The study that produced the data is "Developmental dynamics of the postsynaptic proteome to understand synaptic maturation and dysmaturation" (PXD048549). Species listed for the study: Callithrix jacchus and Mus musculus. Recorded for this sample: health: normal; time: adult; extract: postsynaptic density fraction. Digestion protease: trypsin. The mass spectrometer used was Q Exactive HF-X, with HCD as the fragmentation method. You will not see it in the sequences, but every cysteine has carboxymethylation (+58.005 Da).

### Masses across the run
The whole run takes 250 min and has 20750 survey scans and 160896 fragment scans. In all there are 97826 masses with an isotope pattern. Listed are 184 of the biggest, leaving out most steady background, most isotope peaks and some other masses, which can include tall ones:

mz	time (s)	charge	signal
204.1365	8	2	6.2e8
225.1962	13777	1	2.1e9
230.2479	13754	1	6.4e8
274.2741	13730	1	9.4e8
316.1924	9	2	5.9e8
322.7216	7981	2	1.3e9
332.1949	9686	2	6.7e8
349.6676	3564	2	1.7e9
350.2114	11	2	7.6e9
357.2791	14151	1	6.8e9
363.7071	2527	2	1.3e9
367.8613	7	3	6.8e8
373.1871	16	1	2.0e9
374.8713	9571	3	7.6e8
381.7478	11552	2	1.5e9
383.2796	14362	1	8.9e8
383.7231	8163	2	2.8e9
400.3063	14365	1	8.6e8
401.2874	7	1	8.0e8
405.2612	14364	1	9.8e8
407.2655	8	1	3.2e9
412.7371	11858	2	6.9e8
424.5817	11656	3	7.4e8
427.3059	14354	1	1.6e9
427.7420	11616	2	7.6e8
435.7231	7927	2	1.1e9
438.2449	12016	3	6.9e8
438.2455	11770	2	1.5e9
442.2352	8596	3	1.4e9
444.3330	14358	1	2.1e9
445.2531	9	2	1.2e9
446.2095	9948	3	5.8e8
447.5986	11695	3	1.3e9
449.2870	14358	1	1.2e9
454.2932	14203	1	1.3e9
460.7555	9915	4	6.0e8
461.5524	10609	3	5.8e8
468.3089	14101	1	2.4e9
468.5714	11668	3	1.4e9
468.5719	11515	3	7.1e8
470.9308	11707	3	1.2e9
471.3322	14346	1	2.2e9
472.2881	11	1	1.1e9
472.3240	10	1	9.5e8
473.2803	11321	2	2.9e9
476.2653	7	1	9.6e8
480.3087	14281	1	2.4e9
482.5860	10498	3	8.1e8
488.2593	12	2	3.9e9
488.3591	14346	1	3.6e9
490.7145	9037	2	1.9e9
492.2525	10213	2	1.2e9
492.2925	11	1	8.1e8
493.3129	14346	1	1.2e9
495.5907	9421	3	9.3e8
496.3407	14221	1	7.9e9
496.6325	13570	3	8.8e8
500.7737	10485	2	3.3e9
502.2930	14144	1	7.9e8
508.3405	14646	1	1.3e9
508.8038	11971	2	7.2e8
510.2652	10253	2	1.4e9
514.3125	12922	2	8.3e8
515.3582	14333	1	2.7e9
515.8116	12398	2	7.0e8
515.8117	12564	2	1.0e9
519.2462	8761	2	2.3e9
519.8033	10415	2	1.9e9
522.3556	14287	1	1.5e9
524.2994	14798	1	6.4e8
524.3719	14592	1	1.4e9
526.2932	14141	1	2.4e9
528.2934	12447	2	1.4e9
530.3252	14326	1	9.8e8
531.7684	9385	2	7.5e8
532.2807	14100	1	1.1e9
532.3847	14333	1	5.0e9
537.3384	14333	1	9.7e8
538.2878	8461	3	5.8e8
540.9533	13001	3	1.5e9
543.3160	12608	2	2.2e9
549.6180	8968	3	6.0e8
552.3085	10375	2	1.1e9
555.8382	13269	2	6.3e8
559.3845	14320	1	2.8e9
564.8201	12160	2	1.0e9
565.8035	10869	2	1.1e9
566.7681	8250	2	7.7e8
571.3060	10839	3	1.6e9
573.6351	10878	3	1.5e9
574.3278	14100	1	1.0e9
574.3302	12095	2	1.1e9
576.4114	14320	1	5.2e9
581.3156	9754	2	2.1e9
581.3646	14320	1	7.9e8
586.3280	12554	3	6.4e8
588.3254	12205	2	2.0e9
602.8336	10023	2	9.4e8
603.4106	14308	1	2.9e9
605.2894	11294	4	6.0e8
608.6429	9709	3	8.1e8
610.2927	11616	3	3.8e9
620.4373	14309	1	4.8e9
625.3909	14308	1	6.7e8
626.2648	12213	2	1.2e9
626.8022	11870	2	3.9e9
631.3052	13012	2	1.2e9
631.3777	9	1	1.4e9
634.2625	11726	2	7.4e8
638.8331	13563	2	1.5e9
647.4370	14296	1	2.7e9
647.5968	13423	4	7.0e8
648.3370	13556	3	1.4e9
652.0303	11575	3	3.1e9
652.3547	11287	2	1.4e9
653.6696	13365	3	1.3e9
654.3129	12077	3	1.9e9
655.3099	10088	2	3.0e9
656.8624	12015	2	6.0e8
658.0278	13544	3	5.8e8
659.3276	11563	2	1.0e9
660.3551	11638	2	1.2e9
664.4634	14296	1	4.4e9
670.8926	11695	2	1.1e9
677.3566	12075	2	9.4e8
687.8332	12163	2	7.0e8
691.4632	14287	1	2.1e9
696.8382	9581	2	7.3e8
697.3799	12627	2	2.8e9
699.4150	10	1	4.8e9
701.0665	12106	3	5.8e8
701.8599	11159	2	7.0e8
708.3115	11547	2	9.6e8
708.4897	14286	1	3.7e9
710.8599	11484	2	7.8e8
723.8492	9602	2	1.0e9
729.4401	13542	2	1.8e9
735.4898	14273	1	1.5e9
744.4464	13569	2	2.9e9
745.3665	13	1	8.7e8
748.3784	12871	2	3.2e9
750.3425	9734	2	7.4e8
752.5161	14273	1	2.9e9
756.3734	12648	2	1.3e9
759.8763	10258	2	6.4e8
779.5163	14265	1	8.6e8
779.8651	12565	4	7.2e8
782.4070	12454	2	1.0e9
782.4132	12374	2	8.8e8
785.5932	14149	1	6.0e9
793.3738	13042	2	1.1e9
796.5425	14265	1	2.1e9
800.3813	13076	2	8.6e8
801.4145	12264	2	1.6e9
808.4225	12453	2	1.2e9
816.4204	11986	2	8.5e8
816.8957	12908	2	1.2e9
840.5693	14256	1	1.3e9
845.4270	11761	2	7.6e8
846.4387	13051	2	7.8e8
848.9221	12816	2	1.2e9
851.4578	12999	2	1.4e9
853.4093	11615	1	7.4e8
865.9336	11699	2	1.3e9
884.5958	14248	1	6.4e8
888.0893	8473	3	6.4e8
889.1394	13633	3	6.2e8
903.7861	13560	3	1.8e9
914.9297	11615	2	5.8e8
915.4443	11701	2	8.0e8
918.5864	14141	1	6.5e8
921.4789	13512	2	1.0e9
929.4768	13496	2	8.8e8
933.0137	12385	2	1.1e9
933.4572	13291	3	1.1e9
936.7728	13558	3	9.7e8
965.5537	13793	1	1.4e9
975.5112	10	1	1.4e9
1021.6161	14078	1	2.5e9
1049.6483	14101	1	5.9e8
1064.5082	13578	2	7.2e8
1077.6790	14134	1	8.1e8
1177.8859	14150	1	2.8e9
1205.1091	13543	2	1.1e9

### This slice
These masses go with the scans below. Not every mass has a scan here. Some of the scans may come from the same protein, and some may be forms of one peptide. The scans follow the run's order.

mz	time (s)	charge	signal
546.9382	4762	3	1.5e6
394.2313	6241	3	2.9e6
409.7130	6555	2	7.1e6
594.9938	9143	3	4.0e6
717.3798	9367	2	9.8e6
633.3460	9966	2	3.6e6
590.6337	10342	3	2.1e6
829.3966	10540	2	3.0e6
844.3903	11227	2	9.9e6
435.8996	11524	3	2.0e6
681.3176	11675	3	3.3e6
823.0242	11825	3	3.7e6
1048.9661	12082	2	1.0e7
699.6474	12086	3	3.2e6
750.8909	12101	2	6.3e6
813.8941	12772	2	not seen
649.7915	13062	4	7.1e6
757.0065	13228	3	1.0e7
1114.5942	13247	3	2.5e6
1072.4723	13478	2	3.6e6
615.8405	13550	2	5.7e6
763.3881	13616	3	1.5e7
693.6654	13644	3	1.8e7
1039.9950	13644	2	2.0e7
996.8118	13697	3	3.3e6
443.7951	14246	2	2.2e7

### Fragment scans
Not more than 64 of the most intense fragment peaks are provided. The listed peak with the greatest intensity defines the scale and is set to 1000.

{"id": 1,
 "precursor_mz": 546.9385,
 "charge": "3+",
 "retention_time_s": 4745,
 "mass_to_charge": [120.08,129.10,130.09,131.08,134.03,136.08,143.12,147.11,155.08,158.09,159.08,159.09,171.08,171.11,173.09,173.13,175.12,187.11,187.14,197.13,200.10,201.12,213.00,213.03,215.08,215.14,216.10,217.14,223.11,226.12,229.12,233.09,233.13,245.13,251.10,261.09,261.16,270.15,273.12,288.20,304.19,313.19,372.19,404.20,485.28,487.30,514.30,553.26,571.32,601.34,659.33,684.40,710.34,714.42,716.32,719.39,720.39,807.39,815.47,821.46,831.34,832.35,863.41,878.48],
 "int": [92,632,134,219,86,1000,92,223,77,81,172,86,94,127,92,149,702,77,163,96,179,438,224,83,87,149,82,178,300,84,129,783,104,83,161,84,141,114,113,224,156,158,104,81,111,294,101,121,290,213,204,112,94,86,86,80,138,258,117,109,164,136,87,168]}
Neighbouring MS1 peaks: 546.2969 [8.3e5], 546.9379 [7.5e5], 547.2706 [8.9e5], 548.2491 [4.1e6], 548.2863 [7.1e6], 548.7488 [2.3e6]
Call: ASYSSQHGHLGPELR
Conf.: 99%
Also possible: none
Peak annotations: 175.12 is y1; 288.20 is y2; 514.30 is y4; 571.32 is y5; 684.40 is y6; 821.46 is y7; 878.48 is y8; 659.33 is y12(2+); 159.08 is b2; 158.09 is y1-17; 131.08 is a2; 136.08 is imm. Y

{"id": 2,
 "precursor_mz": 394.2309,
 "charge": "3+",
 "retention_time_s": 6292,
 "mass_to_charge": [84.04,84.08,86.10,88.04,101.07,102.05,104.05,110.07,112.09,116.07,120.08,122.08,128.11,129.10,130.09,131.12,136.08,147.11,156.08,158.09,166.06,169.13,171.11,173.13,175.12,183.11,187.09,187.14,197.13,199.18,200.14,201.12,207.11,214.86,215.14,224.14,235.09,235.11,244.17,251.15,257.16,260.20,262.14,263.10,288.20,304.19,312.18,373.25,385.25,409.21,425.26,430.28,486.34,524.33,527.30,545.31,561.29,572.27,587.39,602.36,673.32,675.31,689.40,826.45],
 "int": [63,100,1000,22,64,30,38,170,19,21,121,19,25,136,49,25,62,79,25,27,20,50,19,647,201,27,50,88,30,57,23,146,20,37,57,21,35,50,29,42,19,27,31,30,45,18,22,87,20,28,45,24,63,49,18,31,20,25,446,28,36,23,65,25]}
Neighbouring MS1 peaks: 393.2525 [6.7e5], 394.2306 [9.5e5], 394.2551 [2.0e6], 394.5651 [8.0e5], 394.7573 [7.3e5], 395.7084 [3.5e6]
Call: IQLHSSQVLR
Conf.: 99%
Also possible: none
Peak annotations: 175.12 is y1; 288.20 is y2; 602.36 is y5; 689.40 is y6; 826.45 is y7; 158.09 is y1-17; 224.14 is b2-18; 84.04 is imm. Q-17; 86.10 is imm. L/I; 101.07 is imm. Q; 110.07 is imm. H; 112.09 is imm. R-17

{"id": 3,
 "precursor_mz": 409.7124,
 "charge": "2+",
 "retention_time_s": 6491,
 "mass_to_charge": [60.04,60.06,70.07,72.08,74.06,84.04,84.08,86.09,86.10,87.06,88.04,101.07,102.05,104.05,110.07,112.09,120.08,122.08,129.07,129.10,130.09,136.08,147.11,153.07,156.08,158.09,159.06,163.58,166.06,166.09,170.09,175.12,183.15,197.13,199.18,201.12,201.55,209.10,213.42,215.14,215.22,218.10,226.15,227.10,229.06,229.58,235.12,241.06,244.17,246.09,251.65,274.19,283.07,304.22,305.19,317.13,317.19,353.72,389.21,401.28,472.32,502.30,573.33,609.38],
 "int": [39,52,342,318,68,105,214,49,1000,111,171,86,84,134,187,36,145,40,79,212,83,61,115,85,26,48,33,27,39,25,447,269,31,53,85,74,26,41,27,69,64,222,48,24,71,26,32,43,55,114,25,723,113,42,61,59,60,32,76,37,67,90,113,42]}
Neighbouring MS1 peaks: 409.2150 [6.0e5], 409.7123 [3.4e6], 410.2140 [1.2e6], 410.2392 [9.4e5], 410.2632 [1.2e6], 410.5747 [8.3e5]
Call: NMALDVR
Conf.: 98%
Also possible: none
Peak annotations: 175.12 is y1; 274.19 is y2; 389.21 is y3; 502.30 is y4; 251.65 is y4(2+); 573.33 is y5; 246.09 is b2; 317.13 is b3; 158.09 is y1-17; 229.06 is b2-17; 87.06 is a1; 218.10 is a2; 72.08 is imm. V; 86.10 is imm. L/I; 88.04 is imm. D; 104.05 is imm. M; 112.09 is imm. R-17

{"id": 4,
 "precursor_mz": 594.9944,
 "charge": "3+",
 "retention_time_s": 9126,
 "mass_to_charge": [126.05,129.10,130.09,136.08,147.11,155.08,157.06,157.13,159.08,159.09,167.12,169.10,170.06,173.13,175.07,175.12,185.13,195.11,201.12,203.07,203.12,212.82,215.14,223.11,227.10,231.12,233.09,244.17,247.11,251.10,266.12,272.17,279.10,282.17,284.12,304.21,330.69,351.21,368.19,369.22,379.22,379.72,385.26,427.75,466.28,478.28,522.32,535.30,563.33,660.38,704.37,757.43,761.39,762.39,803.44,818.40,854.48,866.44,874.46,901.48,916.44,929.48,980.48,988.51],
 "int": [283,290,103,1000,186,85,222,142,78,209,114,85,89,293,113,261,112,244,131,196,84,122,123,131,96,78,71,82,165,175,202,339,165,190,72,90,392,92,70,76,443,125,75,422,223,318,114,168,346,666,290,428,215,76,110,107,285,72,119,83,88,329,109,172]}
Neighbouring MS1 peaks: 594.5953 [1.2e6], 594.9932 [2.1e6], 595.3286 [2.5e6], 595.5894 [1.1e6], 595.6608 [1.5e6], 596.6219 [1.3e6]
Call: AGHLVGPEPAPPPPPPPR
Conf.: 99%
Also possible: none
Peak annotations: 175.12 is y1; 272.17 is y2; 369.22 is y3; 466.28 is y4; 563.33 is y5; 282.17 is y5(2+); 660.38 is y6; 330.69 is y6(2+); 757.43 is y7; 854.48 is y8; 427.75 is y8(2+); 266.12 is b3; 478.28 is b5; 535.30 is b6; 761.39 is b8; 929.48 is b10; 351.21 is y3-18; 155.08 is GP internal; 167.12 is PP-28 internal; 169.10 is PA internal; 195.11 is PP internal; 227.10 is PE internal; 284.12 is GPE internal

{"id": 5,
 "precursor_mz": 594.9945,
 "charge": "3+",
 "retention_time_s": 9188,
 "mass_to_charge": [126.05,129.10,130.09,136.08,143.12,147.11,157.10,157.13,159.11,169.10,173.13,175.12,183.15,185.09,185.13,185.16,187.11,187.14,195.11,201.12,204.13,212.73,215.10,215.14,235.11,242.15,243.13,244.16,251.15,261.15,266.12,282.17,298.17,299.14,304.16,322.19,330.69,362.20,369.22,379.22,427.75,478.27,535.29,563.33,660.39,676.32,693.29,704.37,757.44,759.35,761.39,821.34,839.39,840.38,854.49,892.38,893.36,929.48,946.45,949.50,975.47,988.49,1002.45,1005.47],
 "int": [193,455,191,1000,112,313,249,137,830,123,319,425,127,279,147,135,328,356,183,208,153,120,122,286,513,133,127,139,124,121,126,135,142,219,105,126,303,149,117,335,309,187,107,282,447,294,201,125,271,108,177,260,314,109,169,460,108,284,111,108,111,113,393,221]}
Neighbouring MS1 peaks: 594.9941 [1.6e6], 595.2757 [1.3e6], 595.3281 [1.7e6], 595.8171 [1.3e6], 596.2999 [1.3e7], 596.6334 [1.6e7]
Same precursor as scan 4. Shared peaks include scan 4's y1, y5, y5(2+), y6, y6(2+), y7, y8 and y8(2+).
Call: AGHLVGPEPAPPPPPPPR
Conf.: 99%
Also possible: none
Peak annotations: 175.12 is y1; 563.33 is y5; 282.17 is y5(2+); 660.39 is y6; 330.69 is y6(2+); 757.44 is y7; 854.49 is y8; 427.75 is y8(2+); 266.12 is b3; 478.27 is b5; 535.29 is b6; 761.39 is b8; 929.48 is b10
Likely also present: SPLAQMEEER [z=2] - 185.09 is b2; 298.17 is b3; 304.16 is y2; 693.29 is y5; 821.34 is y6; 892.38 is y7; 1005.47 is y8

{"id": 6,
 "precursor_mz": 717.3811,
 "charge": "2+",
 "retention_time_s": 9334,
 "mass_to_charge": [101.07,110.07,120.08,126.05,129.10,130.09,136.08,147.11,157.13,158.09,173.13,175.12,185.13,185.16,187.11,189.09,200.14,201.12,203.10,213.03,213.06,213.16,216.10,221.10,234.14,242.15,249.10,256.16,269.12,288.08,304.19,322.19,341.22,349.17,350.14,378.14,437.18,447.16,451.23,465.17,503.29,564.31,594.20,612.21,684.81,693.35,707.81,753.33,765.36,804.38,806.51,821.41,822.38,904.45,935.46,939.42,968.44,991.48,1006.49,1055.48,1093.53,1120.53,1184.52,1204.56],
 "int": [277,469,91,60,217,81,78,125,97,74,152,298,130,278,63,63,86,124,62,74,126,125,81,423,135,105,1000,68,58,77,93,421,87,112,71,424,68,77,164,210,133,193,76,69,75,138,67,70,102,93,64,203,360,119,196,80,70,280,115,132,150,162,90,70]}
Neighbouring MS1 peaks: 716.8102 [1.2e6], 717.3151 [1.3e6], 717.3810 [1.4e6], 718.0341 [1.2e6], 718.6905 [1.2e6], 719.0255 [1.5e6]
Call: VIQSALGSSEIDSK
Conf.: 99%
Also possible: none
Peak annotations: 147.11 is y1; 234.14 is y2; 349.17 is y3; 765.36 is y7; 822.38 is y8; 935.46 is y9; 1006.49 is y10; 1093.53 is y11; 213.16 is b2; 341.22 is b3; 129.10 is y1-18; 130.09 is y1-17; 1204.56 is y12-17; 185.16 is a2; 242.15 is ALG internal; 101.07 is imm. Q

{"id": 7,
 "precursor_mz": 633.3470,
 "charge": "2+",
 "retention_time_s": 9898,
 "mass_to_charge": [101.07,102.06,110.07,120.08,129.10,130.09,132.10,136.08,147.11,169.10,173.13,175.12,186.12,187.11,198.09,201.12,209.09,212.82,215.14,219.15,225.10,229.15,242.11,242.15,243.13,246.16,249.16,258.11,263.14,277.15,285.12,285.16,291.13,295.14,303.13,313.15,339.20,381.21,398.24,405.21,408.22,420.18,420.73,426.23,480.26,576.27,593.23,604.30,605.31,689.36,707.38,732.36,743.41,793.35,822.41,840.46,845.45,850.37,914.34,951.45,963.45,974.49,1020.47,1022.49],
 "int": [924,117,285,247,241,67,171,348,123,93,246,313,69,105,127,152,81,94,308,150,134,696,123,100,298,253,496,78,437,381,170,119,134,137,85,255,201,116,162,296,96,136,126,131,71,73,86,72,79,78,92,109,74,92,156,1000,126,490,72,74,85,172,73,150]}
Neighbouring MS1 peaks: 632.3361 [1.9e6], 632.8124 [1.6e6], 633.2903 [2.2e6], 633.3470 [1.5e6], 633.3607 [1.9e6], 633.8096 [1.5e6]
Call: SGPALPPEGTLAR
Conf.: 99%
Also possible: none
Peak annotations: 175.12 is y1; 246.16 is y2; 743.41 is y7; 840.46 is y8; 420.73 is y8(2+); 242.11 is b3; 313.15 is b4; 426.23 is b5; 295.14 is b4-18; 408.22 is b5-18; 285.16 is a4; 102.06 is imm. E

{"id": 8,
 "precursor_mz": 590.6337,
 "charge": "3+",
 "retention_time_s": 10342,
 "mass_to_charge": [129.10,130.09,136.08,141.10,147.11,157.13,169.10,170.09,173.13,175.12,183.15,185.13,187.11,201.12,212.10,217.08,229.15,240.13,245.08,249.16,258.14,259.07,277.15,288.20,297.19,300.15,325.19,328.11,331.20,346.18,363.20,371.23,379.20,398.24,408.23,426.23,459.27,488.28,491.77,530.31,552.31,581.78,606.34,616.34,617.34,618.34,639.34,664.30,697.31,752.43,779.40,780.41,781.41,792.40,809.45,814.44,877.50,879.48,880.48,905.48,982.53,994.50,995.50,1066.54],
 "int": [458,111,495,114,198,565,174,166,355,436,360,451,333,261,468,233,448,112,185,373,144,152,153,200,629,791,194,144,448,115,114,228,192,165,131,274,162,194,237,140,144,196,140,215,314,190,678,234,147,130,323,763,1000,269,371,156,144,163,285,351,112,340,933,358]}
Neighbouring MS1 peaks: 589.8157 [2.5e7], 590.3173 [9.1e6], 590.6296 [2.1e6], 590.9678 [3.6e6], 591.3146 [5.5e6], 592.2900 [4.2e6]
Call: KDAMTAQNTGISTLYR
Conf.: 90%
Also possible: none
Peak annotations: 175.12 is y1; 552.31 is y4; 639.34 is y5; 752.43 is y6; 809.45 is y7; 136.08 is imm. Y
Likely also present: LADVYQAELR [z=2] - 185.13 is b2; 288.20 is y2; 300.15 is b3; 488.28 is y4; 616.34 is y5; 779.40 is y6

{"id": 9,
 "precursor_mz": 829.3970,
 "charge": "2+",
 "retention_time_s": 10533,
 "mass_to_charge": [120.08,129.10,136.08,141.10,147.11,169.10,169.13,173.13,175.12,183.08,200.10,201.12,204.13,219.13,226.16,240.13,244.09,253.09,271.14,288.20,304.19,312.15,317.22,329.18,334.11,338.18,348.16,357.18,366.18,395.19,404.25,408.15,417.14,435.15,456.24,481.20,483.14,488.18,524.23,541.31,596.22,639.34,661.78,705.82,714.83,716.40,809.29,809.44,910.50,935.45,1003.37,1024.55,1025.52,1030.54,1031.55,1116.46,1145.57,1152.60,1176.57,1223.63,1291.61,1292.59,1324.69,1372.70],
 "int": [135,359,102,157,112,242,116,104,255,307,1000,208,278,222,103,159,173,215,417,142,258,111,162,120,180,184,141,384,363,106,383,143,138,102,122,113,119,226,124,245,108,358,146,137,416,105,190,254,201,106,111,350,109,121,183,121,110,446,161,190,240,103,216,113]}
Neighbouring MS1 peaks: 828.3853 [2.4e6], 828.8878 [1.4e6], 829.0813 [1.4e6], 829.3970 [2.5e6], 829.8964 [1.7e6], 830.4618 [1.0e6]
Against scan 8, this peptide measures about 112.10 Da lighter. Shared peaks include scan 8's y1, y5 and y7.
Call: DAM[Oxidation]TAQNTGISTLYR
Conf.: 99%
Also possible: none
Peak annotations: 175.12 is y1; 338.18 is y2; 639.34 is y5; 809.44 is y7; 910.50 is y8; 1024.55 is y9; 1152.60 is y10; 1223.63 is y11; 1324.69 is y12; 334.11 is b3; 435.15 is b4; 417.14 is b4-18; 488.18 is b5-18; 136.08 is imm. Y

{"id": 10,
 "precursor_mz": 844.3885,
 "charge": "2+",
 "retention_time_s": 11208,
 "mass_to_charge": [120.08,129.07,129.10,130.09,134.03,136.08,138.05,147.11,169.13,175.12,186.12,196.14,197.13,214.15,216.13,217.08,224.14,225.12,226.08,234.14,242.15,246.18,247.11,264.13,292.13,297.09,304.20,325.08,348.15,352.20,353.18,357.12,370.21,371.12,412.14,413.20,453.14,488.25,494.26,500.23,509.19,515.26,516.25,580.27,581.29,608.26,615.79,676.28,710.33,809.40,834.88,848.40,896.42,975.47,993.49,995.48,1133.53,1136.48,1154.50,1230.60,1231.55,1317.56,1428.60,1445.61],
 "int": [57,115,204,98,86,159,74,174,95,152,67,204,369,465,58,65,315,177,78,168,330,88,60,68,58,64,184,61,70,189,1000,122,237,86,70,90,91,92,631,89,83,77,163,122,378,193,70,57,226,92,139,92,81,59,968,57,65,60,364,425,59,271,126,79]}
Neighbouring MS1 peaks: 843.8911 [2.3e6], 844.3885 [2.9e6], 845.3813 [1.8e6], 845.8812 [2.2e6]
Call: QLQYCPSVESPYSK selected as M+1
Conf.: 99%
Also possible: none
Peak annotations: 147.11 is y1; 234.14 is y2; 494.26 is y4; 581.29 is y5; 710.33 is y6; 809.40 is y7; 993.49 is y9; 1154.50 is y10; 1317.56 is y11; 242.15 is b2; 370.21 is b3; 129.10 is y1-18; 130.09 is y1-17; 216.13 is y2-18; 1428.60 is y12-17; 224.14 is b2-18; 225.12 is b2-17; 352.20 is b3-18; 353.18 is b3-17; 515.26 is b4-18; 516.25 is b4-17; 676.28 is b5-18; 214.15 is a2; 834.88 is prec-18(2+); 217.08 is ES internal; 264.13 is QY-28 internal; 292.13 is QY internal; 297.09 is YC-28 internal; 325.08 is YC internal; 348.15 is SPY internal; 413.20 is PSVE internal; 453.14 is QYC internal; 136.08 is imm. Y

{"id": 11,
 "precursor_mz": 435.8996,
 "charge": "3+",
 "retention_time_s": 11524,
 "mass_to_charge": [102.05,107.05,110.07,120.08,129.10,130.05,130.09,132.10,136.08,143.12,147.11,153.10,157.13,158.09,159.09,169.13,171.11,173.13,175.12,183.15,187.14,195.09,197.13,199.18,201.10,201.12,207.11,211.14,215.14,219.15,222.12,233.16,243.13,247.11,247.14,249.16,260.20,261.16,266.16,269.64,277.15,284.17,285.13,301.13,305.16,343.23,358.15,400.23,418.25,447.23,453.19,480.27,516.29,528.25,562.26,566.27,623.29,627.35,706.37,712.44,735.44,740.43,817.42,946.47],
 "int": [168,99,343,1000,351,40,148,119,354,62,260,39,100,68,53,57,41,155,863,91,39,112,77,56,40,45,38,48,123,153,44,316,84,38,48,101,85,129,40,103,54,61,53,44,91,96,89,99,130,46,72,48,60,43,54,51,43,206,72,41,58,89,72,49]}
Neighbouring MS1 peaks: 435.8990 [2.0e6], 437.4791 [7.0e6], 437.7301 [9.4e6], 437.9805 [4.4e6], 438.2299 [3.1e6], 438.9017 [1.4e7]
Call: VFIEAALDYHK
Conf.: 95%
Also possible: none
Peak annotations: 147.11 is y1; 284.17 is y2; 447.23 is y3; 562.26 is y4; 817.42 is y7; 946.47 is y8; 247.14 is b2; 129.10 is y1-18; 130.09 is y1-17; 266.16 is y2-18; 219.15 is a2; 102.05 is imm. E; 110.07 is imm. H; 120.08 is imm. F; 136.08 is imm. Y

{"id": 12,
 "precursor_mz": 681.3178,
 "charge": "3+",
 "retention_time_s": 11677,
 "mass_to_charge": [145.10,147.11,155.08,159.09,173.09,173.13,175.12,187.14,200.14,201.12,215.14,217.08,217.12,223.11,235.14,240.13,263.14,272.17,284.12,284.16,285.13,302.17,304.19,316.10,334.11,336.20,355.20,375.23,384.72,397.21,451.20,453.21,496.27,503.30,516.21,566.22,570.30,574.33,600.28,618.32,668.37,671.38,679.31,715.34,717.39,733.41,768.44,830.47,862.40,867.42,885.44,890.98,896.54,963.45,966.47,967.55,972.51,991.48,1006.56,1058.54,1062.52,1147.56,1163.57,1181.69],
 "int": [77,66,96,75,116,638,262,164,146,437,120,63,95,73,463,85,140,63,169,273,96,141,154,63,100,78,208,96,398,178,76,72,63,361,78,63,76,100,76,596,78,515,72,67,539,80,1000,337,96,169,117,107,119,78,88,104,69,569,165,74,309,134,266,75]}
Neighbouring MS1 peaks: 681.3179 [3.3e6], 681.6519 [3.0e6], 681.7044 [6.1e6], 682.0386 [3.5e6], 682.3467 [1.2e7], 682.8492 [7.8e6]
Call: ISGAEGTKLDDEFLDM[Oxidation]ER
Conf.: 90%
Also possible: none
Peak annotations: 175.12 is y1; 451.20 is y3; 566.22 is y4; 679.31 is y5; 201.12 is b2; 972.51 is b10; 240.13 is b3-18; 600.28 is b12-17(2+); 173.13 is a2
Likely also present: VYSEVHFTLAKPPSVVNR [z=3] - 263.14 is b2; 574.33 is y5; 671.38 is y6; 715.34 is b6; 768.44 is y7; 963.45 is b8

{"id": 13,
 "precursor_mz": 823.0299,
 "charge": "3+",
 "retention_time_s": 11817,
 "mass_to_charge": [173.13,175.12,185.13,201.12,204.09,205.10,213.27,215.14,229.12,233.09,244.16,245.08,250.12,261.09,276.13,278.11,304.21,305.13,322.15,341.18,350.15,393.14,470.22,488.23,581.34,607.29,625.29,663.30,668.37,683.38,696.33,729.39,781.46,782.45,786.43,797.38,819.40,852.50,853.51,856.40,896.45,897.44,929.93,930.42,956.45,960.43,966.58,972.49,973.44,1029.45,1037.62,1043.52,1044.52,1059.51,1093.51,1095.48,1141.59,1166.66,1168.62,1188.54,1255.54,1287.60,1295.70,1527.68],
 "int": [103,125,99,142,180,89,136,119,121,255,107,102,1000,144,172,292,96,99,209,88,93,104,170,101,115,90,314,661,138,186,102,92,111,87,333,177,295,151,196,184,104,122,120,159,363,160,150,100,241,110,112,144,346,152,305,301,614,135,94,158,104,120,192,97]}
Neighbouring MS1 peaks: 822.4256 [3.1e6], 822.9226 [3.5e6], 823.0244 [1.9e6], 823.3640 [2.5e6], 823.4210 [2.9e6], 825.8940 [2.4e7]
Call: NYDESFFEDQVHHRPPASEY
Conf.: 90%
Also possible: none
Peak annotations: 663.30 is y6; 819.40 is y7; 956.45 is y8; 1093.51 is y9; 856.40 is y14(2+); 929.93 is y15(2+); 973.44 is y16(2+); 1095.48 is y18(2+); 278.11 is b2; 393.14 is b3; 470.22 is y8-17(2+); 1029.45 is y17-17(2+); 261.09 is b2-17; 250.12 is a2; 930.42 is y15(2+)+i

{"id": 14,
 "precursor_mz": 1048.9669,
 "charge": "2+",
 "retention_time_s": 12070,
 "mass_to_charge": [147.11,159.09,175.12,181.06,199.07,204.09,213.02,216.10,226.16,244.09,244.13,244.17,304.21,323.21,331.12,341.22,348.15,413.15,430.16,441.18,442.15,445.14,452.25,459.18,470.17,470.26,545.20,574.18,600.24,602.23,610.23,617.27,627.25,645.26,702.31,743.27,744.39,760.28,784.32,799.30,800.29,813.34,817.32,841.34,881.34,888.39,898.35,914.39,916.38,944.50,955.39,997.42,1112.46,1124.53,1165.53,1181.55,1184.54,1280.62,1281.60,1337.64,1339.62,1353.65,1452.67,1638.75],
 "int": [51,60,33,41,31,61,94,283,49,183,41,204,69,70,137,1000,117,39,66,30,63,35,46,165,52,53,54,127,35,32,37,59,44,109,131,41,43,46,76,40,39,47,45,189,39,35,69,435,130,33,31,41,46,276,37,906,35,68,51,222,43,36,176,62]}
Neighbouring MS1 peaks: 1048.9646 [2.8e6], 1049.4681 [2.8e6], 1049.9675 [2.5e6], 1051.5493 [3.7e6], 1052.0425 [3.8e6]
Call: SQDQWDGVGPLPDCAEPPK
Conf.: 99%
Also possible: none
Peak annotations: 147.11 is y1; 244.17 is y2; 341.22 is y3; 470.26 is y4; 702.31 is y6; 914.39 is y8; 1124.53 is y10; 1181.55 is y11; 1280.62 is y12; 1337.64 is y13; 1452.67 is y14; 1638.75 is y15; 216.10 is b2; 331.12 is b3; 459.18 is b4; 645.26 is b5; 760.28 is b6; 817.32 is b7; 916.38 is b8; 226.16 is y2-18; 323.21 is y3-18; 452.25 is y4-18; 199.07 is b2-17; 442.15 is b4-17; 627.25 is b5-18; 743.27 is b6-17; 799.30 is b7-18; 800.29 is b7-17; 955.39 is b9-18; 1165.53 is b11-18; 617.27 is a5; 888.39 is a8; 244.09 is QD internal; 445.14 is PDCA internal; 545.20 is DQWD internal; 574.18 is PDCAE internal; 159.09 is imm. W

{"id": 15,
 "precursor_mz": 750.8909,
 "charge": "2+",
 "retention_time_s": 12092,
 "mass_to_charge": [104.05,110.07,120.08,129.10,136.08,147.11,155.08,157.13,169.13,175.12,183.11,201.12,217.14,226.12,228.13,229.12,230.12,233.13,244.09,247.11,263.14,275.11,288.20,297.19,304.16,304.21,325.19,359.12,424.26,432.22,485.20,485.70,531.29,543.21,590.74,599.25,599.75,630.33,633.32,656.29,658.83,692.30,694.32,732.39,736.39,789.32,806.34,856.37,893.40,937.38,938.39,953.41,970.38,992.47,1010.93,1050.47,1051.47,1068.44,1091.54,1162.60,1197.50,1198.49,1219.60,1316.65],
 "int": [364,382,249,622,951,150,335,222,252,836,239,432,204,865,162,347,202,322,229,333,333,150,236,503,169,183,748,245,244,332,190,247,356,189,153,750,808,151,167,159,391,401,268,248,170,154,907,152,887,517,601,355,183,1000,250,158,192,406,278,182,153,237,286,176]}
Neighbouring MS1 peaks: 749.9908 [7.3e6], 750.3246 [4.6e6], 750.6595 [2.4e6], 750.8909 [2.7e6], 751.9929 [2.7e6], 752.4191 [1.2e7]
Call: IAPGAVVCVESEIR
Conf.: 99%
Also possible: none
Peak annotations: 175.12 is y1; 288.20 is y2; 633.32 is y5; 732.39 is y6; 893.40 is y7; 992.47 is y8; 1091.54 is y9; 1219.60 is y11; 1316.65 is y12; 658.83 is y12(2+); 157.13 is a2; 226.12 is APG internal; 228.13 is GAV internal; 325.19 is PGAV internal; 424.26 is PGAVV internal
Likely also present: IDDGHRLCNDLMNCVQER [z=3] - 229.12 is b2; 304.16 is y2; 432.22 is y3; 531.29 is y4; 692.30 is y5; 806.34 is y6; 937.38 is y7; 1050.47 is y8; 1197.50 is b10

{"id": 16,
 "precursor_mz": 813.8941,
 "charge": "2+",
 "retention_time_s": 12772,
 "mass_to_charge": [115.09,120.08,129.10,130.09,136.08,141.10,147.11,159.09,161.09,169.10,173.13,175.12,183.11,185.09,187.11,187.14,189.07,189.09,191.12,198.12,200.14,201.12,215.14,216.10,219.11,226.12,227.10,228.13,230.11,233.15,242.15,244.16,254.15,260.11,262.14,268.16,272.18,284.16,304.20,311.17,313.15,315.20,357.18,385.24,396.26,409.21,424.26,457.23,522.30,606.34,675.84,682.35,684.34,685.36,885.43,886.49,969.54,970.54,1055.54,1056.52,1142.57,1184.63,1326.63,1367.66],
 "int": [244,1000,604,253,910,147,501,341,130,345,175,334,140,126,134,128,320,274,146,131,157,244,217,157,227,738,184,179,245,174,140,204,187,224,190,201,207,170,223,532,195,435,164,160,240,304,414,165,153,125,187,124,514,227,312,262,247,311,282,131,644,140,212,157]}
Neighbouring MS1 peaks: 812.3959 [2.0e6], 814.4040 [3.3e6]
Call: MGAPQSGLAEYLFDK
Conf.: 99%
Also possible: none
Peak annotations: 147.11 is y1; 262.14 is y2; 409.21 is y3; 685.36 is y5; 885.43 is y7; 1055.54 is y9; 1142.57 is y10; 684.34 is y12(2+); 189.07 is b2; 260.11 is b3; 129.10 is y1-18; 130.09 is y1-17; 675.84 is y12-17(2+); 226.12 is GAP internal; 242.15 is GLA internal; 313.15 is PQS internal; 120.08 is imm. F; 136.08 is imm. Y

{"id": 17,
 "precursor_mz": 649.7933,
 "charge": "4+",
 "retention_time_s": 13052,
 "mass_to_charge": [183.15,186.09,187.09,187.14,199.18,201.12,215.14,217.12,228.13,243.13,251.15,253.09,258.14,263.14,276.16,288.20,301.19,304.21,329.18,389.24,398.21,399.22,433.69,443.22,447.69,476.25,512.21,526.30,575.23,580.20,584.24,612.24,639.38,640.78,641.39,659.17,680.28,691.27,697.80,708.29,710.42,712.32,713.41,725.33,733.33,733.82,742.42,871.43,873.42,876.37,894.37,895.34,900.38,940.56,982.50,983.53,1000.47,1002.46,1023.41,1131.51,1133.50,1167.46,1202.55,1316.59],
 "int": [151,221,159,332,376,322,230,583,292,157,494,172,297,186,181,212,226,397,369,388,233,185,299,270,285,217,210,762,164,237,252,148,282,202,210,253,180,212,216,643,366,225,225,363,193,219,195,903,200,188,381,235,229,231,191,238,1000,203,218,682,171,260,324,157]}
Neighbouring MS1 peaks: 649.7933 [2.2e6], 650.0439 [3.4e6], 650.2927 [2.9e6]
Call: KPDHDDWESGLNAMECALHLEK
Conf.: 99%
Also possible: none
Peak annotations: 276.16 is y2; 389.24 is y3; 526.30 is y4; 639.38 is y5; 710.42 is y6; 871.43 is y7; 1000.47 is y8; 1131.51 is y9; 1202.55 is y10; 1316.59 is y11; 708.29 is b6; 894.37 is b7; 447.69 is b7(2+); 1023.41 is b8; 512.21 is b8(2+); 1167.46 is b10; 584.24 is b10(2+); 640.78 is b11(2+); 697.80 is b12(2+); 733.33 is b13(2+); 258.14 is y2-18; 691.27 is b6-17; 876.37 is b7-18; 575.23 is b10-18(2+); 186.09 is NA internal; 215.14 is LE-28 internal; 228.13 is LN internal; 243.13 is LE internal; 251.15 is LH internal; 253.09 is DH internal; 580.20 is PDHDD internal

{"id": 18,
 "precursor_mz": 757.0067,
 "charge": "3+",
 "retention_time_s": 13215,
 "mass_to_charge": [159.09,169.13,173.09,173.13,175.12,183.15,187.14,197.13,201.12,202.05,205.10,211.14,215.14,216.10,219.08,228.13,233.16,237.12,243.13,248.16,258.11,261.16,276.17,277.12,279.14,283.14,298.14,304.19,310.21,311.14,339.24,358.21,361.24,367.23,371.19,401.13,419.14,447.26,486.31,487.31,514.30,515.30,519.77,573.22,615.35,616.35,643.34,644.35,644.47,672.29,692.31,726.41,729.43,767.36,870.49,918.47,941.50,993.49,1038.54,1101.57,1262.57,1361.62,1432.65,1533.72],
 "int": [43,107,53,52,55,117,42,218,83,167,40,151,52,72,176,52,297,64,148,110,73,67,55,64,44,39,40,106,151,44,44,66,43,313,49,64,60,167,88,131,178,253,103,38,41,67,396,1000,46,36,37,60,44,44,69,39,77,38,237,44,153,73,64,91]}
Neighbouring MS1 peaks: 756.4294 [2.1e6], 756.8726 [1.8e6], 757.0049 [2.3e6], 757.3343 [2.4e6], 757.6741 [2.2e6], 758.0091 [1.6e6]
Call: AM[Oxidation]SDDTVTAVCCTLHEVITK
Conf.: 90%
Also possible: none
Peak annotations: 248.16 is y2; 361.24 is y3; 726.41 is y6; 1101.57 is y9; 1262.57 is y10; 1361.62 is y11; 1533.72 is y13; 767.36 is y13(2+); 219.08 is b2; 573.22 is b6-64; 672.29 is b7-64

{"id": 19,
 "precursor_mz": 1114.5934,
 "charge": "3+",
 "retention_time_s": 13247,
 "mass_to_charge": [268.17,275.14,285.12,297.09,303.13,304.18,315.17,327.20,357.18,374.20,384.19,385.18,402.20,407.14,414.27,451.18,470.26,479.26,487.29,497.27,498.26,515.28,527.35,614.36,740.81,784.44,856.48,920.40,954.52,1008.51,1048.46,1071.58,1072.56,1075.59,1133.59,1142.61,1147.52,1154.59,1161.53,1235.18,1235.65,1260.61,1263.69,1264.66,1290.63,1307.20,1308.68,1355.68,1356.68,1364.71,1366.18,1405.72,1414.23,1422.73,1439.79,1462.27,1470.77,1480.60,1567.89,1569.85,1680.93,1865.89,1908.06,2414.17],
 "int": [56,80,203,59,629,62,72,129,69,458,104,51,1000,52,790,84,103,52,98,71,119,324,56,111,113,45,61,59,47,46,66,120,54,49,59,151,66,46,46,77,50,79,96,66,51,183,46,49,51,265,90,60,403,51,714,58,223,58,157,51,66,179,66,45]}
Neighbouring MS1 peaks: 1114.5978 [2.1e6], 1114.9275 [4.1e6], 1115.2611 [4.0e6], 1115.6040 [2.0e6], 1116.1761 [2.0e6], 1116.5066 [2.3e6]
Call: STNVIVDSGGFDELGGLLKPTVASQNQSLPVAK
Conf.: 99%
Also possible: none
Peak annotations: 414.27 is y4; 527.35 is y5; 856.48 is y8; 1071.58 is y10; 1142.61 is y11; 1439.79 is y14; 1567.89 is y15; 784.44 is y15(2+); 1680.93 is y16; 1908.06 is y19; 1075.59 is y21(2+); 1235.18 is y24(2+); 1263.69 is y25(2+); 1307.20 is y26(2+); 1414.23 is y28(2+); 1470.77 is y29(2+); 303.13 is b3; 402.20 is b4; 515.28 is b5; 614.36 is b6; 1364.71 is b27(2+); 1422.73 is y14-17; 1405.72 is y28-17(2+); 1462.27 is y29-17(2+); 285.12 is b3-18; 384.19 is b4-18; 385.18 is b4-17; 497.27 is b5-18; 498.26 is b5-17; 1355.68 is b27-18(2+); 275.14 is a3; 374.20 is a4; 487.29 is a5; 268.17 is PVA internal; 315.17 is TNV internal; 327.20 is NVI internal; 357.18 is ELGG internal

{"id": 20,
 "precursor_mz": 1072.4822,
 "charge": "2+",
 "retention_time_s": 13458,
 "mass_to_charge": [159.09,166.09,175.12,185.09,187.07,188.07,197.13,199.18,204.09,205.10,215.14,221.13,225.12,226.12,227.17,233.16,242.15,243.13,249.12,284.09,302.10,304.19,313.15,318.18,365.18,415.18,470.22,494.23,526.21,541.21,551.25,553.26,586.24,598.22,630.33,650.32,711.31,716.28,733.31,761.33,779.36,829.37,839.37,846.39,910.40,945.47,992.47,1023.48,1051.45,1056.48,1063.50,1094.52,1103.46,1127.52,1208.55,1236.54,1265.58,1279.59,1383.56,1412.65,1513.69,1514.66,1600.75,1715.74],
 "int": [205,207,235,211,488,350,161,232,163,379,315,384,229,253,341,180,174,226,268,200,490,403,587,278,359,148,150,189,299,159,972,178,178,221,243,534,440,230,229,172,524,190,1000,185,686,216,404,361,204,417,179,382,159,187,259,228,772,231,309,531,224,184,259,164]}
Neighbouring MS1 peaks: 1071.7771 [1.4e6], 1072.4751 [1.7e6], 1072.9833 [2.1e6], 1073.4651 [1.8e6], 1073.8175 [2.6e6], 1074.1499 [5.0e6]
Call: ELGEDSTFGNALMEVGESMK
Conf.: 99%
Also possible: none
Peak annotations: 365.18 is y3; 494.23 is y4; 551.25 is y5; 650.32 is y6; 779.36 is y7; 910.40 is y8; 1023.48 is y9; 1094.52 is y10; 1208.55 is y11; 1265.58 is y12; 1412.65 is y13; 1513.69 is y14; 243.13 is b2; 225.12 is b2-18; 526.21 is b5-18; 1103.46 is b11-18; 215.14 is a2; 284.09 is GED-18 internal; 302.10 is GED internal; 415.18 is LGED internal

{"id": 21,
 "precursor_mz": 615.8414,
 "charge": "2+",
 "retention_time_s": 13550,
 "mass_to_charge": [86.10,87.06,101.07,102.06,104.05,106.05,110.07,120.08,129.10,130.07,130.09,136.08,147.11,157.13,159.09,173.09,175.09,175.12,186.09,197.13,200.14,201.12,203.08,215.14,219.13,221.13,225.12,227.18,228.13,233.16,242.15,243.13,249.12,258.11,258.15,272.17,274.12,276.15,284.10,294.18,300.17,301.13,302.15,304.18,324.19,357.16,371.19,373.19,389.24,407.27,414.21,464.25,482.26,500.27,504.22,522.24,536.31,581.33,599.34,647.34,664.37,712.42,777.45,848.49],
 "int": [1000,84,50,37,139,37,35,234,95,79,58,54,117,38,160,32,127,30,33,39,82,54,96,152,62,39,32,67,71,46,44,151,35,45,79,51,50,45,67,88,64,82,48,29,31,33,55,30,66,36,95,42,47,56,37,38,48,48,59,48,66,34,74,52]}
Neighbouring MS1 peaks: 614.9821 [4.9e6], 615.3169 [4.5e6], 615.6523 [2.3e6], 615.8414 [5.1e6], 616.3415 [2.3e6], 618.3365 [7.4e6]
Call: ELVTGVLWNLS
Conf.: 99%
Also possible: none
Peak annotations: 106.05 is y1; 219.13 is y2; 243.13 is b2; 500.27 is b5; 599.34 is b6; 712.42 is b7; 201.12 is y2-18; 225.12 is b2-18; 324.19 is b3-18; 482.26 is b5-18; 581.33 is b6-18; 102.06 is a1; 215.14 is a2; 258.15 is VTG internal; 414.21 is LWN internal; 86.10 is imm. L/I; 87.06 is imm. N; 159.09 is imm. W

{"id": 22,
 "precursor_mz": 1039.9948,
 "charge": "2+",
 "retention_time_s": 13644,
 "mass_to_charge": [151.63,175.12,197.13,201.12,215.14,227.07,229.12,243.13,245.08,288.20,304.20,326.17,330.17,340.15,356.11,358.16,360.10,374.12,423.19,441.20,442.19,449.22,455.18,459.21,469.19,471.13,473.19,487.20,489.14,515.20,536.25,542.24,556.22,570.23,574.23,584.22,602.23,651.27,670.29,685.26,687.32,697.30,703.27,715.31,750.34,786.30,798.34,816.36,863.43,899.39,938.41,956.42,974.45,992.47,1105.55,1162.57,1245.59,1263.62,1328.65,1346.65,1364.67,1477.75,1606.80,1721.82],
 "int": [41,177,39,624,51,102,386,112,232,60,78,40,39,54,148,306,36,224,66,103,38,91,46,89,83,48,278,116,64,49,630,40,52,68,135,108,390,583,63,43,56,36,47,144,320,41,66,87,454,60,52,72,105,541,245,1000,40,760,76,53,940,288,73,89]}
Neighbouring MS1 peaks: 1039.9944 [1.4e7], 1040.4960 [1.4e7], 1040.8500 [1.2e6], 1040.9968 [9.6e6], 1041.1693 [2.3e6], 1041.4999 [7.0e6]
Call: DIEDELTTGLELVDSCIR
Conf.: 99%
Also possible: none
Peak annotations: 175.12 is y1; 288.20 is y2; 449.22 is y3; 536.25 is y4; 651.27 is y5; 750.34 is y6; 863.43 is y7; 992.47 is y8; 1105.55 is y9; 1162.57 is y10; 1263.62 is y11; 1364.67 is y12; 1477.75 is y13; 1606.80 is y14; 1721.82 is y15; 229.12 is b2; 358.16 is b3; 473.19 is b4; 602.23 is b5; 715.31 is b6; 816.36 is b7; 1346.65 is y12-18; 340.15 is b3-18; 455.18 is b4-18; 584.22 is b5-18; 697.30 is b6-18; 798.34 is b7-18; 899.39 is b8-18; 956.42 is b9-18; 201.12 is a2; 330.17 is a3; 574.23 is a5; 687.32 is a6; 197.13 is LT-18 internal; 215.14 is LT internal; 227.07 is ED-18 internal; 243.13 is IE internal; 245.08 is ED internal; 356.11 is EDE-18 internal; 374.12 is EDE internal; 459.21 is DELT internal; 487.20 is IEDE internal

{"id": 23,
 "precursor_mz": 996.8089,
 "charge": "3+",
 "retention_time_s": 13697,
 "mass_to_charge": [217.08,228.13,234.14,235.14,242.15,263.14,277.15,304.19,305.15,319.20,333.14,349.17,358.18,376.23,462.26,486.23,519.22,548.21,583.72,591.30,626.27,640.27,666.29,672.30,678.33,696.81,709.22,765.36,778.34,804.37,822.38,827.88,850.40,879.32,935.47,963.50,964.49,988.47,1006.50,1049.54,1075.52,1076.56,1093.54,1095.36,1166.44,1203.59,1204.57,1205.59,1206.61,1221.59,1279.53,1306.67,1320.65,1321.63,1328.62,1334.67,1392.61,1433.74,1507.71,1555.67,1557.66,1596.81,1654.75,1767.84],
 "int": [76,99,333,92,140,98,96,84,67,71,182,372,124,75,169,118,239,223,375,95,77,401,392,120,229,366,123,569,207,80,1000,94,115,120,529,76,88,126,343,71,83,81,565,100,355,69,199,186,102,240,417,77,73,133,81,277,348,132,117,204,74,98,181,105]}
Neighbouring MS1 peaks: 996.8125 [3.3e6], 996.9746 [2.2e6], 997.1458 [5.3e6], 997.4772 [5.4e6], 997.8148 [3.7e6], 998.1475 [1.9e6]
Against scan 6, this peptide measures about 1554.66 Da heavier. The peaks in common include scan 6's y2, y3, y7, y8, y9, y10 and y11. Shifted by that mass: scan 6's b2 to 1767.84 (b15 here).
Call: M[Oxidation]RECDGLTDALLYVIQSALGSSEIDSK
Conf.: 99%
Also possible: none
Peak annotations: 234.14 is y2; 349.17 is y3; 462.26 is y4; 591.30 is y5; 678.33 is y6; 765.36 is y7; 822.38 is y8; 935.47 is y9; 1006.50 is y10; 1093.54 is y11; 1221.59 is y12; 1334.67 is y13; 1433.74 is y14; 1596.81 is y15; 709.22 is b5; 879.32 is b7; 548.21 is b9(2+); 1166.44 is b10; 583.72 is b10(2+); 1279.53 is b11; 640.27 is b11(2+); 1392.61 is b12; 696.81 is b12(2+); 1555.67 is b13; 778.34 is b13(2+); 1654.75 is b14; 1767.84 is b15; 804.37 is y8-18; 1075.52 is y11-18; 1203.59 is y12-18; 1204.57 is y12-17; 217.08 is TD internal; 235.14 is YV-28 internal; 242.15 is IQ internal; 263.14 is YV internal; 277.15 is LY internal; 376.23 is LYV internal

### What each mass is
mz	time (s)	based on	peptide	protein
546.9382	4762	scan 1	ASYSSQHGHLGPELR	CTNND2
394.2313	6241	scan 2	IQLHSSQVLR	CTNND2
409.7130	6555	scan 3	NMALDVR	CTNND2 (or a close relative)
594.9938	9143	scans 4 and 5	AGHLVGPEPAPPPPPPPR	CTNND2
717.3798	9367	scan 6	VIQSALGSSEIDSK	CTNND2
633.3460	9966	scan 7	SGPALPPEGTLAR	CTNND2
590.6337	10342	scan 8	KDAMTAQNTGISTLYR	CTNND2
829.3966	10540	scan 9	DAM[Oxidation]TAQNTGISTLYR	CTNND2
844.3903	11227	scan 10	QLQYCPSVESPYSK selected as M+1	CTNND2
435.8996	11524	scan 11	VFIEAALDYHK	SH3GL3
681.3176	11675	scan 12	ISGAEGTKLDDEFLDM[Oxidation]ER	SH3GL3
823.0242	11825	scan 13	NYDESFFEDQVHHRPPASEY	CTNND2
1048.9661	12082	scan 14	SQDQWDGVGPLPDCAEPPK	CTNND2
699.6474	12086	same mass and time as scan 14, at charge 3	SQDQWDGVGPLPDCAEPPK	CTNND2
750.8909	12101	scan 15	IAPGAVVCVESEIR	Dctn6
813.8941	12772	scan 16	MGAPQSGLAEYLFDK	Ferritin (A0A2R8P242)
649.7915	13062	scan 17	KPDHDDWESGLNAMECALHLEK	Ferritin (A0A2R8P242)
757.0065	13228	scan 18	AM[Oxidation]SDDTVTAVCCTLHEVITK	CTNND2
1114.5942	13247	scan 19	STNVIVDSGGFDELGGLLKPTVASQNQSLPVAK	PICALM
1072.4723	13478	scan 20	ELGEDSTFGNALMEVGESMK	SH3GL3
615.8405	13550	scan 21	ELVTGVLWNLS	CTNND2 (or a close relative)
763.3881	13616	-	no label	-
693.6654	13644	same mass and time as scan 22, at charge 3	DIEDELTTGLELVDSCIR	CTNND2
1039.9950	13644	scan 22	DIEDELTTGLELVDSCIR	CTNND2
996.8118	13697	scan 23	M[Oxidation]RECDGLTDALLYVIQSALGSSEIDSK	CTNND2
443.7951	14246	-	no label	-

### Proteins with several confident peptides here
- Scans 1, 2, 3, 4, 5, 6, 7, 8, 9, 10, 13, 14, 18, 21, 22 and 23: 15 peptides of Catenin delta 2 (CTNND2, A0A8I3W5R6). These scans cover residues 112-129, 210-227, 397-411, 505-531, 655-665, 704-713, 733-759, 818-836, 943-949, 979-998, 1135-1150 and 1191-1210 of its 1250 residues. 2 of the peptides could also come from a close relative.
- Scans 11, 12 and 20: 3 peptides of Endophilin-A3 (SH3GL3, U3CYS0). These scans cover residues 21-38, 103-122 and 217-227 of its 347 residues.
- Scans 16 and 17: 2 peptides of Ferritin (LOC100894690, A0A2R8P242). These scans cover residues 88-109 and 159-173 of its 183 residues.